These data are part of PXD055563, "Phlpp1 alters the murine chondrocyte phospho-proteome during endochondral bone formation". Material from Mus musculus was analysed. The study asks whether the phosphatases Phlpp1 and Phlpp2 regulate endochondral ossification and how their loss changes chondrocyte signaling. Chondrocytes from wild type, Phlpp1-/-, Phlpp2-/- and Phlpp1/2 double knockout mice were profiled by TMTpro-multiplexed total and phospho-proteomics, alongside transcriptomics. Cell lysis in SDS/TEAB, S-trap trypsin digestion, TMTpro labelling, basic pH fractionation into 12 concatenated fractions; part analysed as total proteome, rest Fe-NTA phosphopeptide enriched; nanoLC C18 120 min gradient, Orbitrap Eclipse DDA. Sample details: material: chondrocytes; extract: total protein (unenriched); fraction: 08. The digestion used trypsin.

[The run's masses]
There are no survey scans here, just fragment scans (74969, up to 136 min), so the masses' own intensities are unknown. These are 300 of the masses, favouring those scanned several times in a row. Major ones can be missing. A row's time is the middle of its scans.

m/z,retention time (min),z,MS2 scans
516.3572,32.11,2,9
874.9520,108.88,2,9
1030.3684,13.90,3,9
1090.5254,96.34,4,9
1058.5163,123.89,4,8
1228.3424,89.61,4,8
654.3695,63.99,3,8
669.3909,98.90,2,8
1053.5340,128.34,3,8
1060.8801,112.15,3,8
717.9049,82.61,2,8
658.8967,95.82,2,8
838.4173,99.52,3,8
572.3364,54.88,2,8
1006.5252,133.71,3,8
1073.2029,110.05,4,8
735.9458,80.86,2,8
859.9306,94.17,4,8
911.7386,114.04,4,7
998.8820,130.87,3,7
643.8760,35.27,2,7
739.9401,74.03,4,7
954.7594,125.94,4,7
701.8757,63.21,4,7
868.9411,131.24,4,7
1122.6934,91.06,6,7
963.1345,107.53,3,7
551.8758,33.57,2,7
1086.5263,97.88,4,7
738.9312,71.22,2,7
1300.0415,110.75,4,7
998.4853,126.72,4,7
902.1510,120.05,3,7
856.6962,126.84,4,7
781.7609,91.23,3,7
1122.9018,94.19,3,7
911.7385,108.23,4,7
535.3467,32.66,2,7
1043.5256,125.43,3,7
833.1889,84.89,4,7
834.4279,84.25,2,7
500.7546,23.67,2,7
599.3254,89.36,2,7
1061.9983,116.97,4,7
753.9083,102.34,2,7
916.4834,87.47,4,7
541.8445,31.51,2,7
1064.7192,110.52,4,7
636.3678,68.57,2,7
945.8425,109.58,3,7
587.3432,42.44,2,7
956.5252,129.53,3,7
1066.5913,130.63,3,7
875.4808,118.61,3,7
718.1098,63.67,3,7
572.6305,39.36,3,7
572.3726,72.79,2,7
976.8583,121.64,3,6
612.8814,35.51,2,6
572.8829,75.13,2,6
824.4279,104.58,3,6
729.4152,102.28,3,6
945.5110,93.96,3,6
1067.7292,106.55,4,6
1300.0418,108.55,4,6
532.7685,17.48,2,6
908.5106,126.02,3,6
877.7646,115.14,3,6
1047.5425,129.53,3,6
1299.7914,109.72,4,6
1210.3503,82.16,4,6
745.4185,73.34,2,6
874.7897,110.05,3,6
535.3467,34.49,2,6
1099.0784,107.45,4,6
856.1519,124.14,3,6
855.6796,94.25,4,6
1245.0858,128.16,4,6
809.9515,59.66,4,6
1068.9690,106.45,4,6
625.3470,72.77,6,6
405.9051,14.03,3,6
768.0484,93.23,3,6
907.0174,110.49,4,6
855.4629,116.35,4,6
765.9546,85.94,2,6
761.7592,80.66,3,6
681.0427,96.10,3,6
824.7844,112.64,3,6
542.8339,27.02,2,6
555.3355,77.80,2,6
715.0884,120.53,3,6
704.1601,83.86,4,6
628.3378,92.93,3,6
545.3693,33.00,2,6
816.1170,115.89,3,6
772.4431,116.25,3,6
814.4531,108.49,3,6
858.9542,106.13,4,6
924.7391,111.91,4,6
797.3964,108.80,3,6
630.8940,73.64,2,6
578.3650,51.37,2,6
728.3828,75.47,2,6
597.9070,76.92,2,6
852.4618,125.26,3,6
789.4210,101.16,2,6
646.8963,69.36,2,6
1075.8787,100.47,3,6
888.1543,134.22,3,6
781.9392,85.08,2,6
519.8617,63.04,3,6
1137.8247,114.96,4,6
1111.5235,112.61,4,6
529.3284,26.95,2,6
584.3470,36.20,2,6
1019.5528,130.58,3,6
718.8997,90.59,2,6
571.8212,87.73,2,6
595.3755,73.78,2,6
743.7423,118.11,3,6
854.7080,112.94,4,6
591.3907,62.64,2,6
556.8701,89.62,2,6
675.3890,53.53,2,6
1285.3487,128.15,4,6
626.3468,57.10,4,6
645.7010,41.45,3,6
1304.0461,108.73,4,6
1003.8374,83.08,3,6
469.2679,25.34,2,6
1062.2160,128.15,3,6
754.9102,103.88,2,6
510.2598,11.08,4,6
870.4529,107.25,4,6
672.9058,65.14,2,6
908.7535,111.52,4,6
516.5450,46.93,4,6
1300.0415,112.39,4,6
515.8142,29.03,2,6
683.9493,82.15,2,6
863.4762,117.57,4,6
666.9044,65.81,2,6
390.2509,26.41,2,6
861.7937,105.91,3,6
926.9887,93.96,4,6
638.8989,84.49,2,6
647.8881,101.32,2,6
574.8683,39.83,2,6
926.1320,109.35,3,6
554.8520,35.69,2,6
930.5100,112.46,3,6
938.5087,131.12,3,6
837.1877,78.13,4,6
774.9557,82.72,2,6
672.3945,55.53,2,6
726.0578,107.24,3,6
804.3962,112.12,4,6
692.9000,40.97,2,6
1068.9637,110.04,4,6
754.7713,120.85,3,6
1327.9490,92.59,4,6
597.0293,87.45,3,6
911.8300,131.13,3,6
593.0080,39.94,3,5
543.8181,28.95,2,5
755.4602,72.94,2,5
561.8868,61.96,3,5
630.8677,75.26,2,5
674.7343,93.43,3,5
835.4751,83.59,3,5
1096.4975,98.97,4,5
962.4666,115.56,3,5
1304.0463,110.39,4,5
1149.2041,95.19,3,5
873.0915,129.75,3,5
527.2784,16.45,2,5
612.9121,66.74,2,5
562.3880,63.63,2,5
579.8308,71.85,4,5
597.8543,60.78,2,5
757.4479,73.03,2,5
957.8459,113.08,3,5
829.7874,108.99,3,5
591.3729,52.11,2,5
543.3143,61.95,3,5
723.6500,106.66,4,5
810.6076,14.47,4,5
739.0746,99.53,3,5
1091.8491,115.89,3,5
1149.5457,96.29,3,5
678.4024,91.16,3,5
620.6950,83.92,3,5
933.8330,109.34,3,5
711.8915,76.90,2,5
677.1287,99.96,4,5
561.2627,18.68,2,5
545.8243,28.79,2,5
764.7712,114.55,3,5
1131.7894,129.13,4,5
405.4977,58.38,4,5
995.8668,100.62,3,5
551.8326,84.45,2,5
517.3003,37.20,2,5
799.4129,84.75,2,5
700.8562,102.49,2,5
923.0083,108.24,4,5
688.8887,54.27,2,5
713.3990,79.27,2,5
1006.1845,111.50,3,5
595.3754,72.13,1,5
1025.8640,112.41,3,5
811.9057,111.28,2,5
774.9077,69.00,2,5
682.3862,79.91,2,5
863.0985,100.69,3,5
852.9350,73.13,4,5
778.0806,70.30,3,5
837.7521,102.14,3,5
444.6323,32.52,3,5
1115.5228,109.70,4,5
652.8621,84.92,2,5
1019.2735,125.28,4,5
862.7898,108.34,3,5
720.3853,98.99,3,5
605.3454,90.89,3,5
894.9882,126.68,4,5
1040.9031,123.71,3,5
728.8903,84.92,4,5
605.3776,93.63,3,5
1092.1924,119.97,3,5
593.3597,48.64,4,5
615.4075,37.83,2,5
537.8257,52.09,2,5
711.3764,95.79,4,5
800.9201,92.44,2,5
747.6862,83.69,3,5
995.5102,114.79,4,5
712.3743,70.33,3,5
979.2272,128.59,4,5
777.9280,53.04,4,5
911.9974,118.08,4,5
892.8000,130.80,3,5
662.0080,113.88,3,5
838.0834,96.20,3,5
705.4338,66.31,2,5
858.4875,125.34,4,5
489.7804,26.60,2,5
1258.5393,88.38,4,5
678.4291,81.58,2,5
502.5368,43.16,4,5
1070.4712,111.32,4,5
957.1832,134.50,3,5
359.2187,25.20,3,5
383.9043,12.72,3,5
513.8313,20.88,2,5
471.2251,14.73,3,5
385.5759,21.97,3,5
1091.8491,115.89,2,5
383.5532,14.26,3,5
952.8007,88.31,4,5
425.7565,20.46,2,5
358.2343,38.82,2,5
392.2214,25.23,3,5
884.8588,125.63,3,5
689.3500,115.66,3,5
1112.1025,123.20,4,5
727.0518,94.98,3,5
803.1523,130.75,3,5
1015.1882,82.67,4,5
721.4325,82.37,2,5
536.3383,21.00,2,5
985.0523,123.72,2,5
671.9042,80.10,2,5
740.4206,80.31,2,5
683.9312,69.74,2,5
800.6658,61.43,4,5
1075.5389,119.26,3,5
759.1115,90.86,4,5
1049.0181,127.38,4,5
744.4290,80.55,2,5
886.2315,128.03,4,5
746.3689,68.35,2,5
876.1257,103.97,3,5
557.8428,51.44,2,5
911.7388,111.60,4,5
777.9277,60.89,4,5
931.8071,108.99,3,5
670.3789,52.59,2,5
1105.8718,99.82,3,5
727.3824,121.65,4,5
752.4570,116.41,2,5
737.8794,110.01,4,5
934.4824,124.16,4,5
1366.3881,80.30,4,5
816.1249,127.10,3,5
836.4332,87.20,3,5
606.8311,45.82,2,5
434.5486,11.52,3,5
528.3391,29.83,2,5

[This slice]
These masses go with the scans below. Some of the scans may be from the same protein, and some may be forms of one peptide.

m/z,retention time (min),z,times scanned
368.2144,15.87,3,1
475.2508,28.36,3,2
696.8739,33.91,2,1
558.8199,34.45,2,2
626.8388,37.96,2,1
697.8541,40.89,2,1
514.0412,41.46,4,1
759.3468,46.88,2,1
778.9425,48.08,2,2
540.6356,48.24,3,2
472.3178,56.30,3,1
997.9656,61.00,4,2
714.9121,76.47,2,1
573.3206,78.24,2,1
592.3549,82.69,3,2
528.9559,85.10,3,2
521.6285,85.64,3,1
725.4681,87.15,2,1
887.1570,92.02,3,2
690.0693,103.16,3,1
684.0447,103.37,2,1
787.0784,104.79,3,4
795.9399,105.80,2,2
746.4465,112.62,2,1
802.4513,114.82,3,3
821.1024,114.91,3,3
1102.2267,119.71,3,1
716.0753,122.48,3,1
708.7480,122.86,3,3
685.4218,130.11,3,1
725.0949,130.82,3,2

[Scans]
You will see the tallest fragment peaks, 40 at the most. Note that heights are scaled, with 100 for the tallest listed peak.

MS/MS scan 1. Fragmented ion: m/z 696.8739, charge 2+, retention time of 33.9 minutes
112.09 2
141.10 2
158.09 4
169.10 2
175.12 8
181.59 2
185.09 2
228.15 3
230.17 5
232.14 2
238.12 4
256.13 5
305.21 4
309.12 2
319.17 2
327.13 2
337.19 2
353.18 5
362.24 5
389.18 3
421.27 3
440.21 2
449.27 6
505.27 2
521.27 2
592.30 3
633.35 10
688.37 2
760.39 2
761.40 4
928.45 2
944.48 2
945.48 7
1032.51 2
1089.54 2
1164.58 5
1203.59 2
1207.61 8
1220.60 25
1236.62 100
Candidate: (tmtpro)-GSPSPASVSSGR, probability 99%
Source protein: Serine/threonine-protein kinase A-Raf (Araf, P04627)
Labelled peaks:
- imm R-NH3, 112.09
- y1-NH3, 158.09
- y1, 175.12
- y2, 232.14
- internal SPA-H2O, 238.12
- internal SPA, 256.13
- tag ion, 305.21
- y3, 319.17
- internal PSPA, 353.18
- b1, 362.24
- y4-NH3, 389.18
- a2, 421.27
- internal PSPAS, 440.21
- b2, 449.27
- y5, 505.27
- y6, 592.30
- b4, 633.35
- y8, 760.39
- y10, 944.48

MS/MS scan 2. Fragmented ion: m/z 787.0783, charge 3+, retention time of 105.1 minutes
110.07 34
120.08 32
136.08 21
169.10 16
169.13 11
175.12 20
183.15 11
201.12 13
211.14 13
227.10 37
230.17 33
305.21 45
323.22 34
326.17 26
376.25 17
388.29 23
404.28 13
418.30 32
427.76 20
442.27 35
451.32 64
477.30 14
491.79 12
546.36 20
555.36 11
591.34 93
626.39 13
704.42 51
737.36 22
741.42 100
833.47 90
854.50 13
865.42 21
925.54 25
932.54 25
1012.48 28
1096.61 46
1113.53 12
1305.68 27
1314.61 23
Candidate: (tmtpro)-ATNIEVLSNTFQFTNEAR, probability 99%
Source protein: Cold shock domain-containing protein E1 (Csde1, Q91W50)
Labelled peaks:
- imm F, 120.08
- y1, 175.12
- tag ion, 305.21
- b1, 376.25
- b2, 477.30
- b3, 591.34
- b4, 704.42
- y6, 737.36
- b5, 833.47
- y7, 865.42
- b6, 932.54
- y8, 1012.48
- y9, 1113.53
- y11, 1314.61

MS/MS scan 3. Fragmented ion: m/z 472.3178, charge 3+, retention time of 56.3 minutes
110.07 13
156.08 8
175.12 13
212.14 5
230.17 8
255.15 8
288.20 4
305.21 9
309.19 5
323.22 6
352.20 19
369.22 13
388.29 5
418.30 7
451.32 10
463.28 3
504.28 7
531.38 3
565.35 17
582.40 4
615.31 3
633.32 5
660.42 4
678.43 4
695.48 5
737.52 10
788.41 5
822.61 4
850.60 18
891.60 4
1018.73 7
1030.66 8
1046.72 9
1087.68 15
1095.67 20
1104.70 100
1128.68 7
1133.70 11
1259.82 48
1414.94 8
Candidate: (tmtpro)-K(tmtpro)IPVPPR, probability 99%
Source protein: Eukaryotic translation initiation factor 2 subunit 3, X-linked (Eif2s3x, Q9Z0N1)
Labelled peaks:
- y1, 175.12
- y2-NH3, 255.15
- tag ion, 305.21
- y3-NH3, 352.20
- y3, 369.22
- y5, 565.35
- y6, 678.43
- b1, 737.52
- a2, 822.61
- b2, 850.60
- a4, 1018.73
- b4, 1046.72
- prec, 1414.94

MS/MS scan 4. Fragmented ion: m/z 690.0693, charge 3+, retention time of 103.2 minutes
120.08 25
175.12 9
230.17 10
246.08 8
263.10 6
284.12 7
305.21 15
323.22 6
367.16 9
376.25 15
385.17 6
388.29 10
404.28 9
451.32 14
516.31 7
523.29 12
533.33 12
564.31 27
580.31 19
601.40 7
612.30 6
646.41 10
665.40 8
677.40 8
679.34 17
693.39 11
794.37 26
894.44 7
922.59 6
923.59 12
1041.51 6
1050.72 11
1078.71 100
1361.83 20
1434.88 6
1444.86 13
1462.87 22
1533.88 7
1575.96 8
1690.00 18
Candidate: (tmtpro)-VELK(tmtpro)PGETLNVNF, probability 99%
Source protein: Complement C3 (C3, Q2UVX4, Bos taurus), a common contaminant
Labelled peaks:
- imm F, 120.08
- y2-NH3, 263.10
- internal PGE, 284.12
- tag ion, 305.21
- internal PGET, 385.17
- b1, 404.28
- b2, 533.33
- internal PGETLN, 612.30
- b3, 646.41
- a4, 1050.72
- b4, 1078.71
- b7, 1361.83
- a8, 1434.88
- b8-H2O, 1444.86
- b8, 1462.87
- b9, 1575.96
- b10, 1690.00

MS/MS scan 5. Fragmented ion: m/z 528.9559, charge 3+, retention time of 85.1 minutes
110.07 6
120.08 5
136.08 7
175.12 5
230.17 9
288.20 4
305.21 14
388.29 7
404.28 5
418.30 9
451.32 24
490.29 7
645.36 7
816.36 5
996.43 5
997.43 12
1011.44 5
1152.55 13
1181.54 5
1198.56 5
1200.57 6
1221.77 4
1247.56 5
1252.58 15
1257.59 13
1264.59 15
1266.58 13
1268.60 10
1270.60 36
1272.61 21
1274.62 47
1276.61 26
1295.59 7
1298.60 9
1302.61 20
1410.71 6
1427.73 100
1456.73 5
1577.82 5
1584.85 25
Candidate: no peptide assigned

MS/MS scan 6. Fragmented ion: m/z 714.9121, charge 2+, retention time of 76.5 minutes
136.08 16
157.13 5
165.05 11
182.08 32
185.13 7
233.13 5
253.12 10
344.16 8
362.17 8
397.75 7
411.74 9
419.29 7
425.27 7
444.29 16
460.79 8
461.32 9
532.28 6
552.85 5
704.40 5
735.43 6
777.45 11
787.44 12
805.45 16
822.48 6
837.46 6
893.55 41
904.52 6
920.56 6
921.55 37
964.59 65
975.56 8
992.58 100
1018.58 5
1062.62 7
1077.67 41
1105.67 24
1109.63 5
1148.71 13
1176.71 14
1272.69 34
Candidate: (tmtpro)-RPYTVAIAAY, probability 99%
Source protein: Complement C3 (C3, Q2UVX4, Bos taurus), a common contaminant
Labelled peaks:
- imm Y, 136.08
- internal AI-CO, 157.13
- y1, 182.08
- internal AI, 185.13
- y2, 253.12
- internal PYT-H2O, 344.16
- internal PYT, 362.17
- b1, 461.32
- internal PYTVA, 532.28
- b3-NH3, 704.40
- b4-NH3, 805.45
- b4, 822.48
- a5, 893.55
- b5-NH3, 904.52
- b5, 921.55
- a6, 964.59
- b6-NH3, 975.56
- b6, 992.58
- a7, 1077.67
- b7, 1105.67
- a8, 1148.71
- b8, 1176.71

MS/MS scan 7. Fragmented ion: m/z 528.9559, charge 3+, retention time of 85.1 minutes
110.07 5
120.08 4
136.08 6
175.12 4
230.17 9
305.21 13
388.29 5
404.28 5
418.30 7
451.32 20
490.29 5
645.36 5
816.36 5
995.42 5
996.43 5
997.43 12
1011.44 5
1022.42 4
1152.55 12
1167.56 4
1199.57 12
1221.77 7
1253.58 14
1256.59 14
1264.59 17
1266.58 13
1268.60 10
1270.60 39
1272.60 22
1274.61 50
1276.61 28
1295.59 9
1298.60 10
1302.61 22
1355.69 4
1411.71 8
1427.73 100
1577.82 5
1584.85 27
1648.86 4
Candidate: not identified

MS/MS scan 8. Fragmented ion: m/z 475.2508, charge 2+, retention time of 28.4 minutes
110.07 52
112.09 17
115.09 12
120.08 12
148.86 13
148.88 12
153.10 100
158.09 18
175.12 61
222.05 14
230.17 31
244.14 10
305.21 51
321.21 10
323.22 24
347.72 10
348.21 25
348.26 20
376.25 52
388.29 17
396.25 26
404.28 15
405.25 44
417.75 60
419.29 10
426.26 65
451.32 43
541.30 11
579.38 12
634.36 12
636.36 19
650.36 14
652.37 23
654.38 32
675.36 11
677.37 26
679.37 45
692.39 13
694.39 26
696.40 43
Candidate: unidentified

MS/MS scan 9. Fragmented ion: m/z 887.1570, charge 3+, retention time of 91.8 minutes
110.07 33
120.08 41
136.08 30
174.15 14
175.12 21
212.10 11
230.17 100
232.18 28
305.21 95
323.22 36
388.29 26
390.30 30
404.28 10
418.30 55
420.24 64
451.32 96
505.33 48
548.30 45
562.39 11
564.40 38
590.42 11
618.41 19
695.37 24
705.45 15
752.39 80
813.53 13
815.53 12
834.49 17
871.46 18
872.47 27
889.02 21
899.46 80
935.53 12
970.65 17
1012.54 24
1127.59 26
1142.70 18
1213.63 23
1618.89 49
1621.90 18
Candidate: (tmtpro)-DQFGFINYEVGDSK(tmtpro)K(tmtpro), probability 99%
Source protein: Cold shock domain-containing protein E1 (Csde1, Q91W50)
Labelled peaks:
- imm F, 120.08
- imm Y, 136.08
- tag ion, 305.21
- b1, 420.24
- y1, 451.32
- b2, 548.30
- b3, 695.37
- b4, 752.39
- a5, 871.46
- b5, 899.46
- y3, 970.65
- b6, 1012.54
- y5, 1142.70

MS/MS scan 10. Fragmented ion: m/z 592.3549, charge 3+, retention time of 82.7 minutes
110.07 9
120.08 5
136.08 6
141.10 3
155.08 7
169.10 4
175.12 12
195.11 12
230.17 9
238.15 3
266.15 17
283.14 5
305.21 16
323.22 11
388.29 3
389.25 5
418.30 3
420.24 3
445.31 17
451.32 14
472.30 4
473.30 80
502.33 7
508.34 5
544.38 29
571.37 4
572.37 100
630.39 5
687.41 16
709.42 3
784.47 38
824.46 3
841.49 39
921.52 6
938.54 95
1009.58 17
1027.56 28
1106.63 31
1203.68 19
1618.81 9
Candidate: (tmtpro)-PAVPPAPGPGQLTLR, probability 99%
Source protein: Synaptic vesicle membrane protein VAT-1 homolog (Vat1, Q62465)
Labelled peaks:
- internal PA-CO, 141.10
- internal PG, 155.08
- internal PA, 169.10
- y1, 175.12
- internal PP, 195.11
- internal PPA, 266.15
- internal PGQ, 283.14
- tag ion, 305.21
- y3, 389.25
- a2, 445.31
- b2, 473.30
- y4, 502.33
- a3, 544.38
- b3, 572.37
- y5, 630.39
- y6, 687.41
- y7, 784.47
- y8-NH3, 824.46
- y8, 841.49
- y9-NH3, 921.52
- y9, 938.54
- y10, 1009.58
- y11, 1106.63
- y12, 1203.68

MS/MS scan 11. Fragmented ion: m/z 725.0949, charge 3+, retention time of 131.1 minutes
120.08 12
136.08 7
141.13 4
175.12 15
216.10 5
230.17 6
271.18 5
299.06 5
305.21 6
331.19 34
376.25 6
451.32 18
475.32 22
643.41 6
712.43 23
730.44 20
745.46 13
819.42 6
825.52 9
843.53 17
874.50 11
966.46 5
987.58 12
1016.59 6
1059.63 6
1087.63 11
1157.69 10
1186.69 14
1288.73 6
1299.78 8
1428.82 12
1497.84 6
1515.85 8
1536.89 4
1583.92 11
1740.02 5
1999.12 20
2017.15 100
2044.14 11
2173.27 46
Candidate: (tmtpro)-ERPVVMAVLESLTGVLR, probability 99%
Source protein: Importin-4 (Ipo4, Q8VI75)
Labelled peaks:
- y1, 175.12
- y2-NH3, 271.18
- tag ion, 305.21
- y7, 745.46
- y8, 874.50
- y9, 987.58
- b6, 1016.59
- a7, 1059.63
- b7, 1087.63
- y11, 1157.69
- b8, 1186.69
- y12, 1288.73
- b9, 1299.78
- b10, 1428.82
- b11-H2O, 1497.84
- b11, 1515.85
- y15, 1583.92
- y16, 1740.02
- prec, 2173.27

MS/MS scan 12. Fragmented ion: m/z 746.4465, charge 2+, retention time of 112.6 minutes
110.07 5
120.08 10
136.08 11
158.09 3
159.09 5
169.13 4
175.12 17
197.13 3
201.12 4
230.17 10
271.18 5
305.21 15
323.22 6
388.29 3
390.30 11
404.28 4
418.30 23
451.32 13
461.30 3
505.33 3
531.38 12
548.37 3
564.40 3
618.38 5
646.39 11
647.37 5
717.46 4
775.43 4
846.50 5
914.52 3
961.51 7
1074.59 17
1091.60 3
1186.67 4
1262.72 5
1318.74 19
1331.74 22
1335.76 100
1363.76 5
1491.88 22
Candidate: (tmtpro)-ILWESASLLR, probability 99%
Source protein: Complement C3 (C3, Q2UVX4, Bos taurus), a common contaminant
Labelled peaks:
- y1-NH3, 158.09
- imm W, 159.09
- y1, 175.12
- y2-NH3, 271.18
- tag ion, 305.21
- a1, 390.30
- b1, 418.30
- b2, 531.38
- y6, 646.39
- b3, 717.46
- y7, 775.43
- b4, 846.50
- y8, 961.51
- y9, 1074.59
- b7, 1091.60
- b8-H2O, 1186.67
- prec, 1491.88

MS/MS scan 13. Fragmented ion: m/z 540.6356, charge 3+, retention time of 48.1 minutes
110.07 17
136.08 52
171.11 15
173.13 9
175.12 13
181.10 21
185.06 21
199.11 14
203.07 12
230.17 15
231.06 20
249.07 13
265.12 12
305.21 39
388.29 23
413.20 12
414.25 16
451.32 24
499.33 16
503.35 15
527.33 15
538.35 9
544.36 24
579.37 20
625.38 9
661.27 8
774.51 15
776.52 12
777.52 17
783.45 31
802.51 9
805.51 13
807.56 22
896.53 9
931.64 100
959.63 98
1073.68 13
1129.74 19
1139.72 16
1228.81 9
Candidate: RGVTIK(tmtpro)PTVDDD, probability 90%
Source protein: Eukaryotic translation initiation factor 2 subunit 3, X-linked (Eif2s3x, Q9Z0N1)
Labelled peaks:
- y2-H2O, 231.06
- y2, 249.07
- tag ion, 305.21
- internal PTVD, 413.20
- b4, 414.25
- a5, 499.33
- b5, 527.33
- b8++, 579.37
- y6, 661.27
- a6, 931.64
- b6, 959.63
- b8-H2O, 1139.72

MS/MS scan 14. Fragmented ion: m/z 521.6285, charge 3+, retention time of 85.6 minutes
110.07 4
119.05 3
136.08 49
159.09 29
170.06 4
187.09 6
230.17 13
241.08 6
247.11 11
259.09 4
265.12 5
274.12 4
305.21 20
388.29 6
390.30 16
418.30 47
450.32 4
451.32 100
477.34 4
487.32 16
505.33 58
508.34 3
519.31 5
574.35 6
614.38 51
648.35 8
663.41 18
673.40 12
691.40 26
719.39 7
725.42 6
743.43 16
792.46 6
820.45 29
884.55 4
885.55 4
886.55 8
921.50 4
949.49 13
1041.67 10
Candidate: (tmtpro)-ISWEEYK(tmtpro), probability 99%
Source protein: Reticulocalbin-1 (Rcn1, Q05186)
Labelled peaks:
- imm Y, 136.08
- imm W, 159.09
- internal EE-H2O, 241.08
- internal EE, 259.09
- internal SW, 274.12
- tag ion, 305.21
- a1, 390.30
- b1, 418.30
- y1, 451.32
- a2, 477.34
- b2-H2O, 487.32
- b2, 505.33
- y2, 614.38
- a3, 663.41
- b3-H2O, 673.40
- b3, 691.40
- y3-H2O, 725.42
- y3, 743.43
- a4, 792.46
- b4, 820.45
- a5, 921.50
- b5, 949.49

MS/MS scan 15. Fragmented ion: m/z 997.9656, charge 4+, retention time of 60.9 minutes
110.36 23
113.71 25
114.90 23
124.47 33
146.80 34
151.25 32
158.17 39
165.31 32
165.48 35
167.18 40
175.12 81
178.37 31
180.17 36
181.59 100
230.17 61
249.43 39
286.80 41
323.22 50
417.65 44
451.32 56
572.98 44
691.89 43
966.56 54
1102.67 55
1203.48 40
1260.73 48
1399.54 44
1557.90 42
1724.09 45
Candidate: unidentified

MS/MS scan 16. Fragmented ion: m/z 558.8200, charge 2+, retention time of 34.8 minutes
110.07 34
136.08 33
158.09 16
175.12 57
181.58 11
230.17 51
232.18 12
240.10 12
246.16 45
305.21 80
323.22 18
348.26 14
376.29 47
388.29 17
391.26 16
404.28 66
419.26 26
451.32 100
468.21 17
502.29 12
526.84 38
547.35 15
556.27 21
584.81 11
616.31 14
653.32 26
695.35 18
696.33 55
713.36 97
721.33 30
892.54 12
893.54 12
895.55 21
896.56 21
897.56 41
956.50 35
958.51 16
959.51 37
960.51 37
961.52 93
Candidate: (tmtpro)-VPPGSEAR, probability 95%
Source protein: Protein-S-isoprenylcysteine O-methyltransferase (Icmt, Q3U4N2)
Labelled peaks:
- y1-NH3, 158.09
- y1, 175.12
- y2, 246.16
- tag ion, 305.21
- a1, 376.29
- b1, 404.28
- internal PPGSE, 468.21
- y6, 616.31
- y7-H2O, 695.35
- y7-NH3, 696.33
- y7, 713.36

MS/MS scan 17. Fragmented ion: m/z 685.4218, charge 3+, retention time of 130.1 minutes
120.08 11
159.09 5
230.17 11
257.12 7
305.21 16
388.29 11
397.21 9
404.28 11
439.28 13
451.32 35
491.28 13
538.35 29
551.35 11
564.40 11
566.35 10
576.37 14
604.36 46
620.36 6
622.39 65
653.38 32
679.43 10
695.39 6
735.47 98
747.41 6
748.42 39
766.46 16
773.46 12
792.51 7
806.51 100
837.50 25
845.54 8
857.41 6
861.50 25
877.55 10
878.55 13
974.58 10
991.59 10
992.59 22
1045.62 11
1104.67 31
Candidate: (tmtpro)-VFALAANLIAIDSK(tmtpro), probability 99%
Source protein: Complement C3 (C3, Q2UVX4, Bos taurus), a common contaminant
Labelled peaks:
- imm F, 120.08
- internal AAN, 257.12
- tag ion, 305.21
- b1, 404.28
- y1, 451.32
- y2, 538.35
- b2, 551.35
- b3, 622.39
- y3, 653.38
- b4, 735.47
- y4, 766.46
- b5, 806.51
- y5, 837.50
- b6, 877.55
- b7, 991.59
- b8, 1104.67

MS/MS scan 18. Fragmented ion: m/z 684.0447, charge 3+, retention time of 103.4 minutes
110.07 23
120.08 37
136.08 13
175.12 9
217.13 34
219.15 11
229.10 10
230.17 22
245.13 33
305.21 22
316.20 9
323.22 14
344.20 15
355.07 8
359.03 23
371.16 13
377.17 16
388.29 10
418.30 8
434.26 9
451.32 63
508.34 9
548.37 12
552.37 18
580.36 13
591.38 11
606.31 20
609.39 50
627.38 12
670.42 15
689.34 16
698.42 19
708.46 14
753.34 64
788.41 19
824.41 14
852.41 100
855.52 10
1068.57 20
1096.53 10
Candidate: (tmtpro)-EDGM(ox)VPFVFVGTK(tmtpro), probability 99%
Source protein: RNA-binding protein FXR1 (Fxr1, Q61584)
Labelled peaks:
- imm F, 120.08
- internal PF-CO, 217.13
- internal PF, 245.13
- tag ion, 305.21
- internal VPF, 344.20
- b1, 434.26
- y1, 451.32
- y2, 552.37
- y3-H2O, 591.38
- b3, 606.31
- y3, 609.39
- b4-CH4SO, 689.34
- y4, 708.46
- b4, 753.34
- b5-CH4SO, 788.41
- a5, 824.41
- b5, 852.41
- y5, 855.52
- b7, 1096.53

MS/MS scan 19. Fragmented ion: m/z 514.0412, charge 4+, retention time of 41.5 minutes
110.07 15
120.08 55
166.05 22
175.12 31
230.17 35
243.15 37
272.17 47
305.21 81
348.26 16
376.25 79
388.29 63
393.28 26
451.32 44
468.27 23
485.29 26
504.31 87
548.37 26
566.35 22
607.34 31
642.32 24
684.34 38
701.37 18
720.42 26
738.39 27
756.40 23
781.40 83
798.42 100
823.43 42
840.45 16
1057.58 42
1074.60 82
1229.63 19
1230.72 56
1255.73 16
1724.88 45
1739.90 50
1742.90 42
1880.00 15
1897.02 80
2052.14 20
Candidate: (tmtpro)-AQFGDK(tmtpro)PSEGRPR, probability 99%
Source protein: DNA-directed RNA polymerases I, II, and III subunit RPABC1 (Polr2e, Q80UW8)
Labelled peaks:
- imm F, 120.08
- y1, 175.12
- y4++, 243.15
- y2, 272.17
- tag ion, 305.21
- a1, 348.26
- b1, 376.25
- y4, 485.29
- b2, 504.31
- y6-NH3, 684.34
- y6, 701.37
- y7-NH3, 781.40
- y7, 798.42
- b5, 823.43
- y8, 1230.72
- b6, 1255.73

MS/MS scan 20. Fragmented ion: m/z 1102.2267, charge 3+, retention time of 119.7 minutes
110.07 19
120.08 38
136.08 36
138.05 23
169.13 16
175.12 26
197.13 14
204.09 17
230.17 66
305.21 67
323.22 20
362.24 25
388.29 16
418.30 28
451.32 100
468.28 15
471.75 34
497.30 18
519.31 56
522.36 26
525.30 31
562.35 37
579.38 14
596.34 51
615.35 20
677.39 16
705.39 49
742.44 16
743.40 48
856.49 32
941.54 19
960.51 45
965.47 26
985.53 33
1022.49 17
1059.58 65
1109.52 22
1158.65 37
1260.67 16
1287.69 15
Candidate: (tmtpro)-YYGGGYGSTQATFM(ox)VFQALAQYQK(tmtpro) as its M+1 isotope, probability 90%
Source protein: Complement C3 (C3, Q2UVX4, Bos taurus), a common contaminant
Labelled peaks:
- imm F, 120.08
- imm Y, 136.08
- tag ion, 305.21
- y1, 451.32
- b1, 468.28
- y2-NH3, 562.35
- y2, 579.38
- y3, 742.44
- y5, 941.54
- b6, 965.47
- b7, 1022.49
- b8, 1109.52

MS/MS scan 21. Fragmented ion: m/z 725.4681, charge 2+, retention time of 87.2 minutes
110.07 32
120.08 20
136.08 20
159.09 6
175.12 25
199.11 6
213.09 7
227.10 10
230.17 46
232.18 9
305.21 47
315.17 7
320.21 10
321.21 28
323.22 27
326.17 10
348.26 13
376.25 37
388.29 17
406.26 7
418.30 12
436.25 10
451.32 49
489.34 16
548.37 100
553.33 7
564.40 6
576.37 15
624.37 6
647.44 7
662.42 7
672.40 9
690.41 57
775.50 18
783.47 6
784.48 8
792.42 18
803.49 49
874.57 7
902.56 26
Candidate: (tmtpro)-ALSNLVPK(tmtpro), probability 99%
Source protein: Arylsulfatase (Sulf2, Q6ZPV3)
Labelled peaks:
- tag ion, 305.21
- internal LSN, 315.17
- a1, 348.26
- b1, 376.25
- y1, 451.32
- b2, 489.34
- y2, 548.37
- b3, 576.37
- y3, 647.44
- a4, 662.42
- b4-H2O, 672.40
- b4, 690.41
- a5, 775.50
- b5, 803.49
- y5, 874.57
- b6, 902.56

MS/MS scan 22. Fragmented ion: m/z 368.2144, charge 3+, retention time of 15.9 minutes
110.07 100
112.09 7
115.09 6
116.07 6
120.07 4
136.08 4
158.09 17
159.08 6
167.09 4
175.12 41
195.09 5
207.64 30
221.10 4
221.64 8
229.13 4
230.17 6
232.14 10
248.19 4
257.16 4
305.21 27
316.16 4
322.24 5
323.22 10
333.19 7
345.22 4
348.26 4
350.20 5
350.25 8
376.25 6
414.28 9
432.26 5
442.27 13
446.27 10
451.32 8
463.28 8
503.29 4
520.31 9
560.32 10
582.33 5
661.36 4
Candidate: (tmtpro)-HTGAVSAR, probability 99%
Source protein: Cold shock domain-containing protein E1 (Csde1, Q91W50)
Labelled peaks:
- imm H, 110.07
- imm R-NH3, 112.09
- y1-NH3, 158.09
- internal TG, 159.08
- y1, 175.12
- b1++, 221.64
- y2-NH3, 229.13
- tag ion, 305.21
- y3-NH3, 316.16
- y3, 333.19
- a1, 414.28
- y4, 432.26
- b1, 442.27
- y5, 503.29
- y6, 560.32
- b3-H2O, 582.33
- y7, 661.36

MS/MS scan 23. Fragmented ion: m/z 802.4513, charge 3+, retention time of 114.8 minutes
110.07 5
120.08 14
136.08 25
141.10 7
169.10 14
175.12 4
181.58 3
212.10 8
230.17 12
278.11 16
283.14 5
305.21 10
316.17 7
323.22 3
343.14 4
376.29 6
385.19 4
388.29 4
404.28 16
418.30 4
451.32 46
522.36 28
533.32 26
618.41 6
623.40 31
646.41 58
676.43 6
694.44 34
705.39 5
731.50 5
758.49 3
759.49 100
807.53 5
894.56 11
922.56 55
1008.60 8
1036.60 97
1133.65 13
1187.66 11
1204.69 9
Candidate: (tmtpro)-VELLYNPAFC(cam)SLATAK(tmtpro), probability 99%
Source protein: Complement C3 (C3, Q2UVX4, Bos taurus), a common contaminant
Labelled peaks:
- imm F, 120.08
- imm Y, 136.08
- internal PA-CO, 141.10
- internal PA, 169.10
- internal NP, 212.10
- internal YN, 278.11
- internal NPA, 283.14
- tag ion, 305.21
- internal PAF, 316.17
- a1, 376.29
- b1, 404.28
- y1, 451.32
- y2, 522.36
- b2, 533.32
- a3, 618.41
- y3, 623.40
- b3, 646.41
- y4-H2O, 676.43
- y4, 694.44
- a4, 731.50
- b4, 759.49
- y5, 807.53
- y6, 894.56
- b5, 922.56
- a6, 1008.60
- b6, 1036.60
- b7, 1133.65
- b8-NH3, 1187.66
- b8, 1204.69

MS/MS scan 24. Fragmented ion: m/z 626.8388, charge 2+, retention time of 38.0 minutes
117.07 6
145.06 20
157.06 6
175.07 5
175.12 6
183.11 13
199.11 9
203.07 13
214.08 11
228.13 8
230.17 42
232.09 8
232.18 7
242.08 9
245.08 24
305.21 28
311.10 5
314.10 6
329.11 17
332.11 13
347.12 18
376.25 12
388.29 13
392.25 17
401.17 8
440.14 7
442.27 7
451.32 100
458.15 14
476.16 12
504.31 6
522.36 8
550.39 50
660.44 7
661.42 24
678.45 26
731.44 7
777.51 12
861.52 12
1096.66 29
Candidate: SGSDEVQVK(tmtpro), probability 99%
Source protein: Complement C3 (C3, Q2UVX4, Bos taurus), a common contaminant
Labelled peaks:
- a2, 117.07
- b2, 145.06
- internal SD-CO, 175.07
- internal SD, 203.07
- b3-H2O, 214.08
- internal VQ, 228.13
- b3, 232.09
- internal DE, 245.08
- tag ion, 305.21
- internal SDE-H2O, 314.10
- b4-H2O, 329.11
- internal SDE, 332.11
- b4, 347.12
- y1, 451.32
- b5-H2O, 458.15
- b5, 476.16
- y2, 550.39
- y3-H2O, 660.44
- y3-NH3, 661.42
- y3, 678.45
- y4, 777.51

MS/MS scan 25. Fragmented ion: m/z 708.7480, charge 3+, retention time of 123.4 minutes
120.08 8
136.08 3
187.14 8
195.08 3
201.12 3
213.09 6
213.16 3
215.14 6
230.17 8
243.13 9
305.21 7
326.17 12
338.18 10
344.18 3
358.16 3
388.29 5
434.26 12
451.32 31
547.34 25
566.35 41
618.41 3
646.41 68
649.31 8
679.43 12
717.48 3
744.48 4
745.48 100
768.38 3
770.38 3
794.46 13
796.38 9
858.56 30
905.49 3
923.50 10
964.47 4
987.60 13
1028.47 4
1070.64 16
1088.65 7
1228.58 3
Candidate: (tmtpro)-EIVVLETLEDIDK(tmtpro), probability 99%
Source protein: Reticulocalbin-1 (Rcn1, Q05186)
Labelled peaks:
- internal TL-CO, 187.14
- internal IV, 213.16
- internal TL, 215.14
- internal LE, 243.13
- tag ion, 305.21
- internal LET-H2O, 326.17
- internal LET, 344.18
- internal LED, 358.16
- b1, 434.26
- y1, 451.32
- b2, 547.34
- y2, 566.35
- a3, 618.41
- b3, 646.41
- y3, 679.43
- a4, 717.48
- b4, 745.48
- y4, 794.46
- b5, 858.56
- y5-H2O, 905.49
- y5, 923.50
- b6, 987.60
- b7-H2O, 1070.64
- b7, 1088.65

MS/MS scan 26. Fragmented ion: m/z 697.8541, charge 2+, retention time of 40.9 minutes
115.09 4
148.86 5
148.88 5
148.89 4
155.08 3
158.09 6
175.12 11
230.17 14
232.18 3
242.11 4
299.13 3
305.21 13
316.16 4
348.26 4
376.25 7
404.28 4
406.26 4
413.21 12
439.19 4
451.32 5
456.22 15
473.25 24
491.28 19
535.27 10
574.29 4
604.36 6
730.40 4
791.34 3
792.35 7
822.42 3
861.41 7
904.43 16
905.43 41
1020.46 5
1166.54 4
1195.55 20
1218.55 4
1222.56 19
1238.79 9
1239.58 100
Candidate: (tmtpro)-ADIGC(cam)TPGSGR, probability 99%
Source protein: Complement C3 (C3, Q2UVX4, Bos taurus), a common contaminant
Labelled peaks:
- y1-NH3, 158.09
- y1, 175.12
- internal PGS, 242.11
- internal PGSG, 299.13
- tag ion, 305.21
- a1, 348.26
- b1, 376.25
- y5-NH3, 456.22
- y5, 473.25
- b2, 491.28
- y6, 574.29
- b3, 604.36
- y8, 791.34
- y9, 904.43

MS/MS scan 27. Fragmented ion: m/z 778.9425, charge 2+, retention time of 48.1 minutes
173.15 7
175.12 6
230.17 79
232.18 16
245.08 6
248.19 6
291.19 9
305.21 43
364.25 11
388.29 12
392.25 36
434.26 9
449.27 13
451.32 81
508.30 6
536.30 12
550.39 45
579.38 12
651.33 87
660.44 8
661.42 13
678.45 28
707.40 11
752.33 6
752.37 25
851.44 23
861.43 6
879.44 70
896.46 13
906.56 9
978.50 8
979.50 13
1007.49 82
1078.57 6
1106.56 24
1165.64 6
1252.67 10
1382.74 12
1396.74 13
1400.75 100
Compared with scan 24, the neutral mass is about 304.21 Da heavier. The peaks in common include that scan's y1, y2 and y3. Moved by the same mass: scan 24's b2 to 449.27, b3 to 536.30, b4 to 651.33.
Candidate: (tmtpro)-SGSDEVQVK(tmtpro), probability 99%
Source protein: Complement C3 (C3, Q2UVX4, Bos taurus), a common contaminant
Labelled peaks:
- internal DE, 245.08
- tag ion, 305.21
- a1, 364.25
- b1, 392.25
- b2, 449.27
- y1, 451.32
- a3, 508.30
- b3, 536.30
- y2, 550.39
- b4, 651.33
- y3-H2O, 660.44
- y3-NH3, 661.42
- y3, 678.45
- a6, 851.44
- b6-H2O, 861.43
- b6, 879.44
- y5, 906.56
- a7, 979.50
- b7, 1007.49
- a8, 1078.57
- b8, 1106.56
- y8, 1165.64

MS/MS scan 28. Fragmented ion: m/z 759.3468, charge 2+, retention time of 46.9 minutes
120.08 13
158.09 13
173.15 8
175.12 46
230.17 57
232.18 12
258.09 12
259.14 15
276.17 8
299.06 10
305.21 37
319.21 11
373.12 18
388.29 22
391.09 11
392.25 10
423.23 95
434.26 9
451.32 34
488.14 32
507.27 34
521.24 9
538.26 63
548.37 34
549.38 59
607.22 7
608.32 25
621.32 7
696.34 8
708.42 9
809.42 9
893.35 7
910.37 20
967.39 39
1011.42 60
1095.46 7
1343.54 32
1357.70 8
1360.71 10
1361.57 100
Candidate: (tmtpro)-SDTPC(cam)DDFTR, probability 99%
Source protein: Progranulin (Grn, P28798)
Labelled peaks:
- imm F, 120.08
- y1-NH3, 158.09
- y1, 175.12
- internal PC(cam), 258.09
- y2-NH3, 259.14
- y2, 276.17
- tag ion, 305.21
- internal PC(cam)D, 373.12
- internal C(cam)DD, 391.09
- b1, 392.25
- y3, 423.23
- internal PC(cam)DD, 488.14
- b2, 507.27
- y4-NH3, 521.24
- y4, 538.26
- b3, 608.32
- y7-NH3, 893.35
- y7, 910.37
- y8, 1011.42
- b7, 1095.46

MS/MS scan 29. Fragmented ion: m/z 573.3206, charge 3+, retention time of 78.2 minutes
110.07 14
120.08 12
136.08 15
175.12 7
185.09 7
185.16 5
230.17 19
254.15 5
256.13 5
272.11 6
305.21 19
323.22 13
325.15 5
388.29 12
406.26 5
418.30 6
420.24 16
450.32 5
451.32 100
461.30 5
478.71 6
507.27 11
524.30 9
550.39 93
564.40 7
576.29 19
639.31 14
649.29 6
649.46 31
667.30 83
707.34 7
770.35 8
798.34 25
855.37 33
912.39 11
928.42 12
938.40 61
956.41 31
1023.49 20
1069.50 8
Candidate: (tmtpro)-DSC(cam)MGTLVVK(tmtpro), probability 99%
Source protein: Complement C3 (C3, Q2UVX4, Bos taurus), a common contaminant
Labelled peaks:
- tag ion, 305.21
- b1, 420.24
- y1, 451.32
- b2, 507.27
- y2, 550.39
- a3, 639.31
- b3-H2O, 649.29
- y3, 649.46
- b3, 667.30
- a4, 770.35
- b4, 798.34
- b5, 855.37
- a6, 928.42
- b6-H2O, 938.40
- b6, 956.41
- b7, 1069.50

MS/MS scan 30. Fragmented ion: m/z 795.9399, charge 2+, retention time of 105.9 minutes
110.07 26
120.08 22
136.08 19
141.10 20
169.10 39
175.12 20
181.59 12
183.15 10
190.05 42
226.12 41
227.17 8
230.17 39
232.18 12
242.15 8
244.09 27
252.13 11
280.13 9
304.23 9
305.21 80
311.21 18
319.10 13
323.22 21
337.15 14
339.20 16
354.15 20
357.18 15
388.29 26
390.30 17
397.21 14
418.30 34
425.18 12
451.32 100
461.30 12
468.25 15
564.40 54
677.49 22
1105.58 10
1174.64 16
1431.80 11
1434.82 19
Candidate: (ac)-M(ox)EPAGLEQILK(tmtpro), probability 99%
Source protein: Importin-4 (Ipo4, Q8VI75)
Labelled peaks:
- b1, 190.05
- internal PAG, 226.12
- internal AGL, 242.15
- tag ion, 305.21
- b2, 319.10
- internal PAGL, 339.20
- y1, 451.32
- internal PAGLE, 468.25
- y2, 564.40
- y3, 677.49

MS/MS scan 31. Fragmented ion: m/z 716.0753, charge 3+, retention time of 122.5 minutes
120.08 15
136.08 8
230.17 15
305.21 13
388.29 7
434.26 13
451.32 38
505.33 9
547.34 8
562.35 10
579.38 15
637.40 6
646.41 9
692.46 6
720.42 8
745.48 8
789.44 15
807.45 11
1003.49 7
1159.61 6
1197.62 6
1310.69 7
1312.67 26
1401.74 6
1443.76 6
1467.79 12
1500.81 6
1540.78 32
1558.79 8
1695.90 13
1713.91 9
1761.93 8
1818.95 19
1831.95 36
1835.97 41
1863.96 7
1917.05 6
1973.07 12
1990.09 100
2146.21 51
Against scan 25, this peptide measures about 21.98 Da heavier. Shared peaks include scan 25's b1, b2, b3, b4 and y1.
Candidate: (tmtpro)-EIVVLETLEDIDK(tmtpro) + a sodium ion in place of a proton (+21.982 Da) (site open), probability 90%
Source protein: Reticulocalbin-1 (Rcn1, Q05186)
Labelled peaks:
- tag ion, 305.21
- b1, 434.26
- y1, 451.32
- b2, 547.34
- b3, 646.41
- b4, 745.48
- y7, 1159.61
- y9, 1401.74
- b10, 1467.79
- y10, 1500.81
- b12, 1695.90
- prec, 2146.21

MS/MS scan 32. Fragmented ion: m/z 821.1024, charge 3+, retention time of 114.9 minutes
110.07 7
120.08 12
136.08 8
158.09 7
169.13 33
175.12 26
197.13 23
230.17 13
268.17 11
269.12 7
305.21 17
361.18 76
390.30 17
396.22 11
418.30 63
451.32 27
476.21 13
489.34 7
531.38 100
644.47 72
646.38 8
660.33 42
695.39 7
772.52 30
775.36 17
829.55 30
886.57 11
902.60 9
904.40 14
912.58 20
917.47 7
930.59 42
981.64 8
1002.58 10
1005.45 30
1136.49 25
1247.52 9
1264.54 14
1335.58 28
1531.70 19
Candidate: (tmtpro)-ILLQGTPVAQMTEDAIDGER, probability 99%
Source protein: Complement C3 (C3, Q2UVX4, Bos taurus), a common contaminant
Labelled peaks:
- y1-NH3, 158.09
- internal PV-CO, 169.13
- y1, 175.12
- internal PV, 197.13
- internal PVA, 268.17
- tag ion, 305.21
- y3, 361.18
- a1, 390.30
- internal PVAQ, 396.22
- b1, 418.30
- y4, 476.21
- b2, 531.38
- b3, 644.47
- y6, 660.33
- b4, 772.52
- y7, 775.36
- b5, 829.55
- a6, 902.60
- y8, 904.40
- b6-H2O, 912.58
- b6, 930.59
- y9, 1005.45
- y10, 1136.49
- y11-NH3, 1247.52
- y11, 1264.54
- y12, 1335.58
- y14, 1531.70

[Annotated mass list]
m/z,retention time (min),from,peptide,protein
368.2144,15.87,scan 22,(tmtpro)-HTGAVSAR,Csde1
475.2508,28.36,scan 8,unknown,-
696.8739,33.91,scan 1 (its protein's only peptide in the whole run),(tmtpro)-GSPSPASVSSGR,Araf (rests on one peptide)
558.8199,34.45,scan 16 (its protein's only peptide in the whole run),(tmtpro)-VPPGSEAR,Icmt (rests on one peptide)
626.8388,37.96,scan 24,SGSDEVQVK(tmtpro),"C3 of Bos taurus, a contaminant"
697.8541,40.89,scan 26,(tmtpro)-ADIGC(cam)TPGSGR,"C3 of Bos taurus, a contaminant"
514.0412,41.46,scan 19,(tmtpro)-AQFGDK(tmtpro)PSEGRPR,Polr2e
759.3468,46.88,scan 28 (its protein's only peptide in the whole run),(tmtpro)-SDTPC(cam)DDFTR,Grn (rests on one peptide)
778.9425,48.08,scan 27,(tmtpro)-SGSDEVQVK(tmtpro),"C3 of Bos taurus, a contaminant"
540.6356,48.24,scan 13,RGVTIK(tmtpro)PTVDDD,Eif2s3x
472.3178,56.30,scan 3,(tmtpro)-K(tmtpro)IPVPPR,Eif2s3x
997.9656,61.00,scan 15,unknown,-
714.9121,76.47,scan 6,(tmtpro)-RPYTVAIAAY,"C3 of Bos taurus, a contaminant"
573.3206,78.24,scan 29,(tmtpro)-DSC(cam)MGTLVVK(tmtpro),"C3 of Bos taurus, a contaminant"
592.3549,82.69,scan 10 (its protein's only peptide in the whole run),(tmtpro)-PAVPPAPGPGQLTLR,Vat1 (rests on one peptide)
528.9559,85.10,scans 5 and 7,unknown,-
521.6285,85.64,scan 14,(tmtpro)-ISWEEYK(tmtpro),Rcn1
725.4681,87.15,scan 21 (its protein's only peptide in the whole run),(tmtpro)-ALSNLVPK(tmtpro),Sulf2 (rests on one peptide)
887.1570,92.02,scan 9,(tmtpro)-DQFGFINYEVGDSK(tmtpro)K(tmtpro),Csde1
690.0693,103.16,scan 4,(tmtpro)-VELK(tmtpro)PGETLNVNF,"C3 of Bos taurus, a contaminant"
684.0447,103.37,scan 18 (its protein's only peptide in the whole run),(tmtpro)-EDGM(ox)VPFVFVGTK(tmtpro),Fxr1 (rests on one peptide)
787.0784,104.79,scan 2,(tmtpro)-ATNIEVLSNTFQFTNEAR,Csde1
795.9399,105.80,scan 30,(ac)-M(ox)EPAGLEQILK(tmtpro),Ipo4
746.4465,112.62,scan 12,(tmtpro)-ILWESASLLR,"C3 of Bos taurus, a contaminant"
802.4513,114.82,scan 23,(tmtpro)-VELLYNPAFC(cam)SLATAK(tmtpro),"C3 of Bos taurus, a contaminant"
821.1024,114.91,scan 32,(tmtpro)-ILLQGTPVAQMTEDAIDGER,"C3 of Bos taurus, a contaminant"
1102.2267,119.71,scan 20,(tmtpro)-YYGGGYGSTQATFM(ox)VFQALAQYQK(tmtpro) as its M+1 isotope,"C3 of Bos taurus, a contaminant"
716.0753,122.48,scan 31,(tmtpro)-EIVVLETLEDIDK(tmtpro) + a sodium ion in place of a proton (+21.982 Da) (site open),Rcn1
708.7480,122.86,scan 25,(tmtpro)-EIVVLETLEDIDK(tmtpro),Rcn1
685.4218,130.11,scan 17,(tmtpro)-VFALAANLIAIDSK(tmtpro),"C3 of Bos taurus, a contaminant"
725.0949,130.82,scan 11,(tmtpro)-ERPVVMAVLESLTGVLR,Ipo4

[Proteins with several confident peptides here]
- Scans 2, 9 and 22: 3 peptides of Cold shock domain-containing protein E1 (Csde1, Q91W50). These scans cover residues 167-174, 331-348 and 683-697 of its 798 residues.
- Scans 3 and 13: 2 peptides of Eukaryotic translation initiation factor 2 subunit 3, X-linked (Eif2s3x, Q9Z0N1). These scans cover residues 242-248 and 461-472 of its 472 residues.
- Scans 4, 6, 12, 17, 20, 23, 24, 26, 27, 29 and 32: 10 peptides of Complement C3 (C3, Q2UVX4, Bos taurus), a common contaminant. These scans cover residues 461-473, 555-564, 621-631, 863-878, 979-998, 1084-1097, 1184-1193, 1260-1283, 1310-1319 and 1569-1577 of its 1661 residues.
- Scans 11 and 30: 2 peptides of Importin-4 (Ipo4, Q8VI75). These scans cover residues 1-11 and 766-782 of its 1082 residues.
- Scans 14, 25 and 31: 2 peptides of Reticulocalbin-1 (Rcn1, Q05186). These scans cover residues 129-135 and 199-211 of its 325 residues.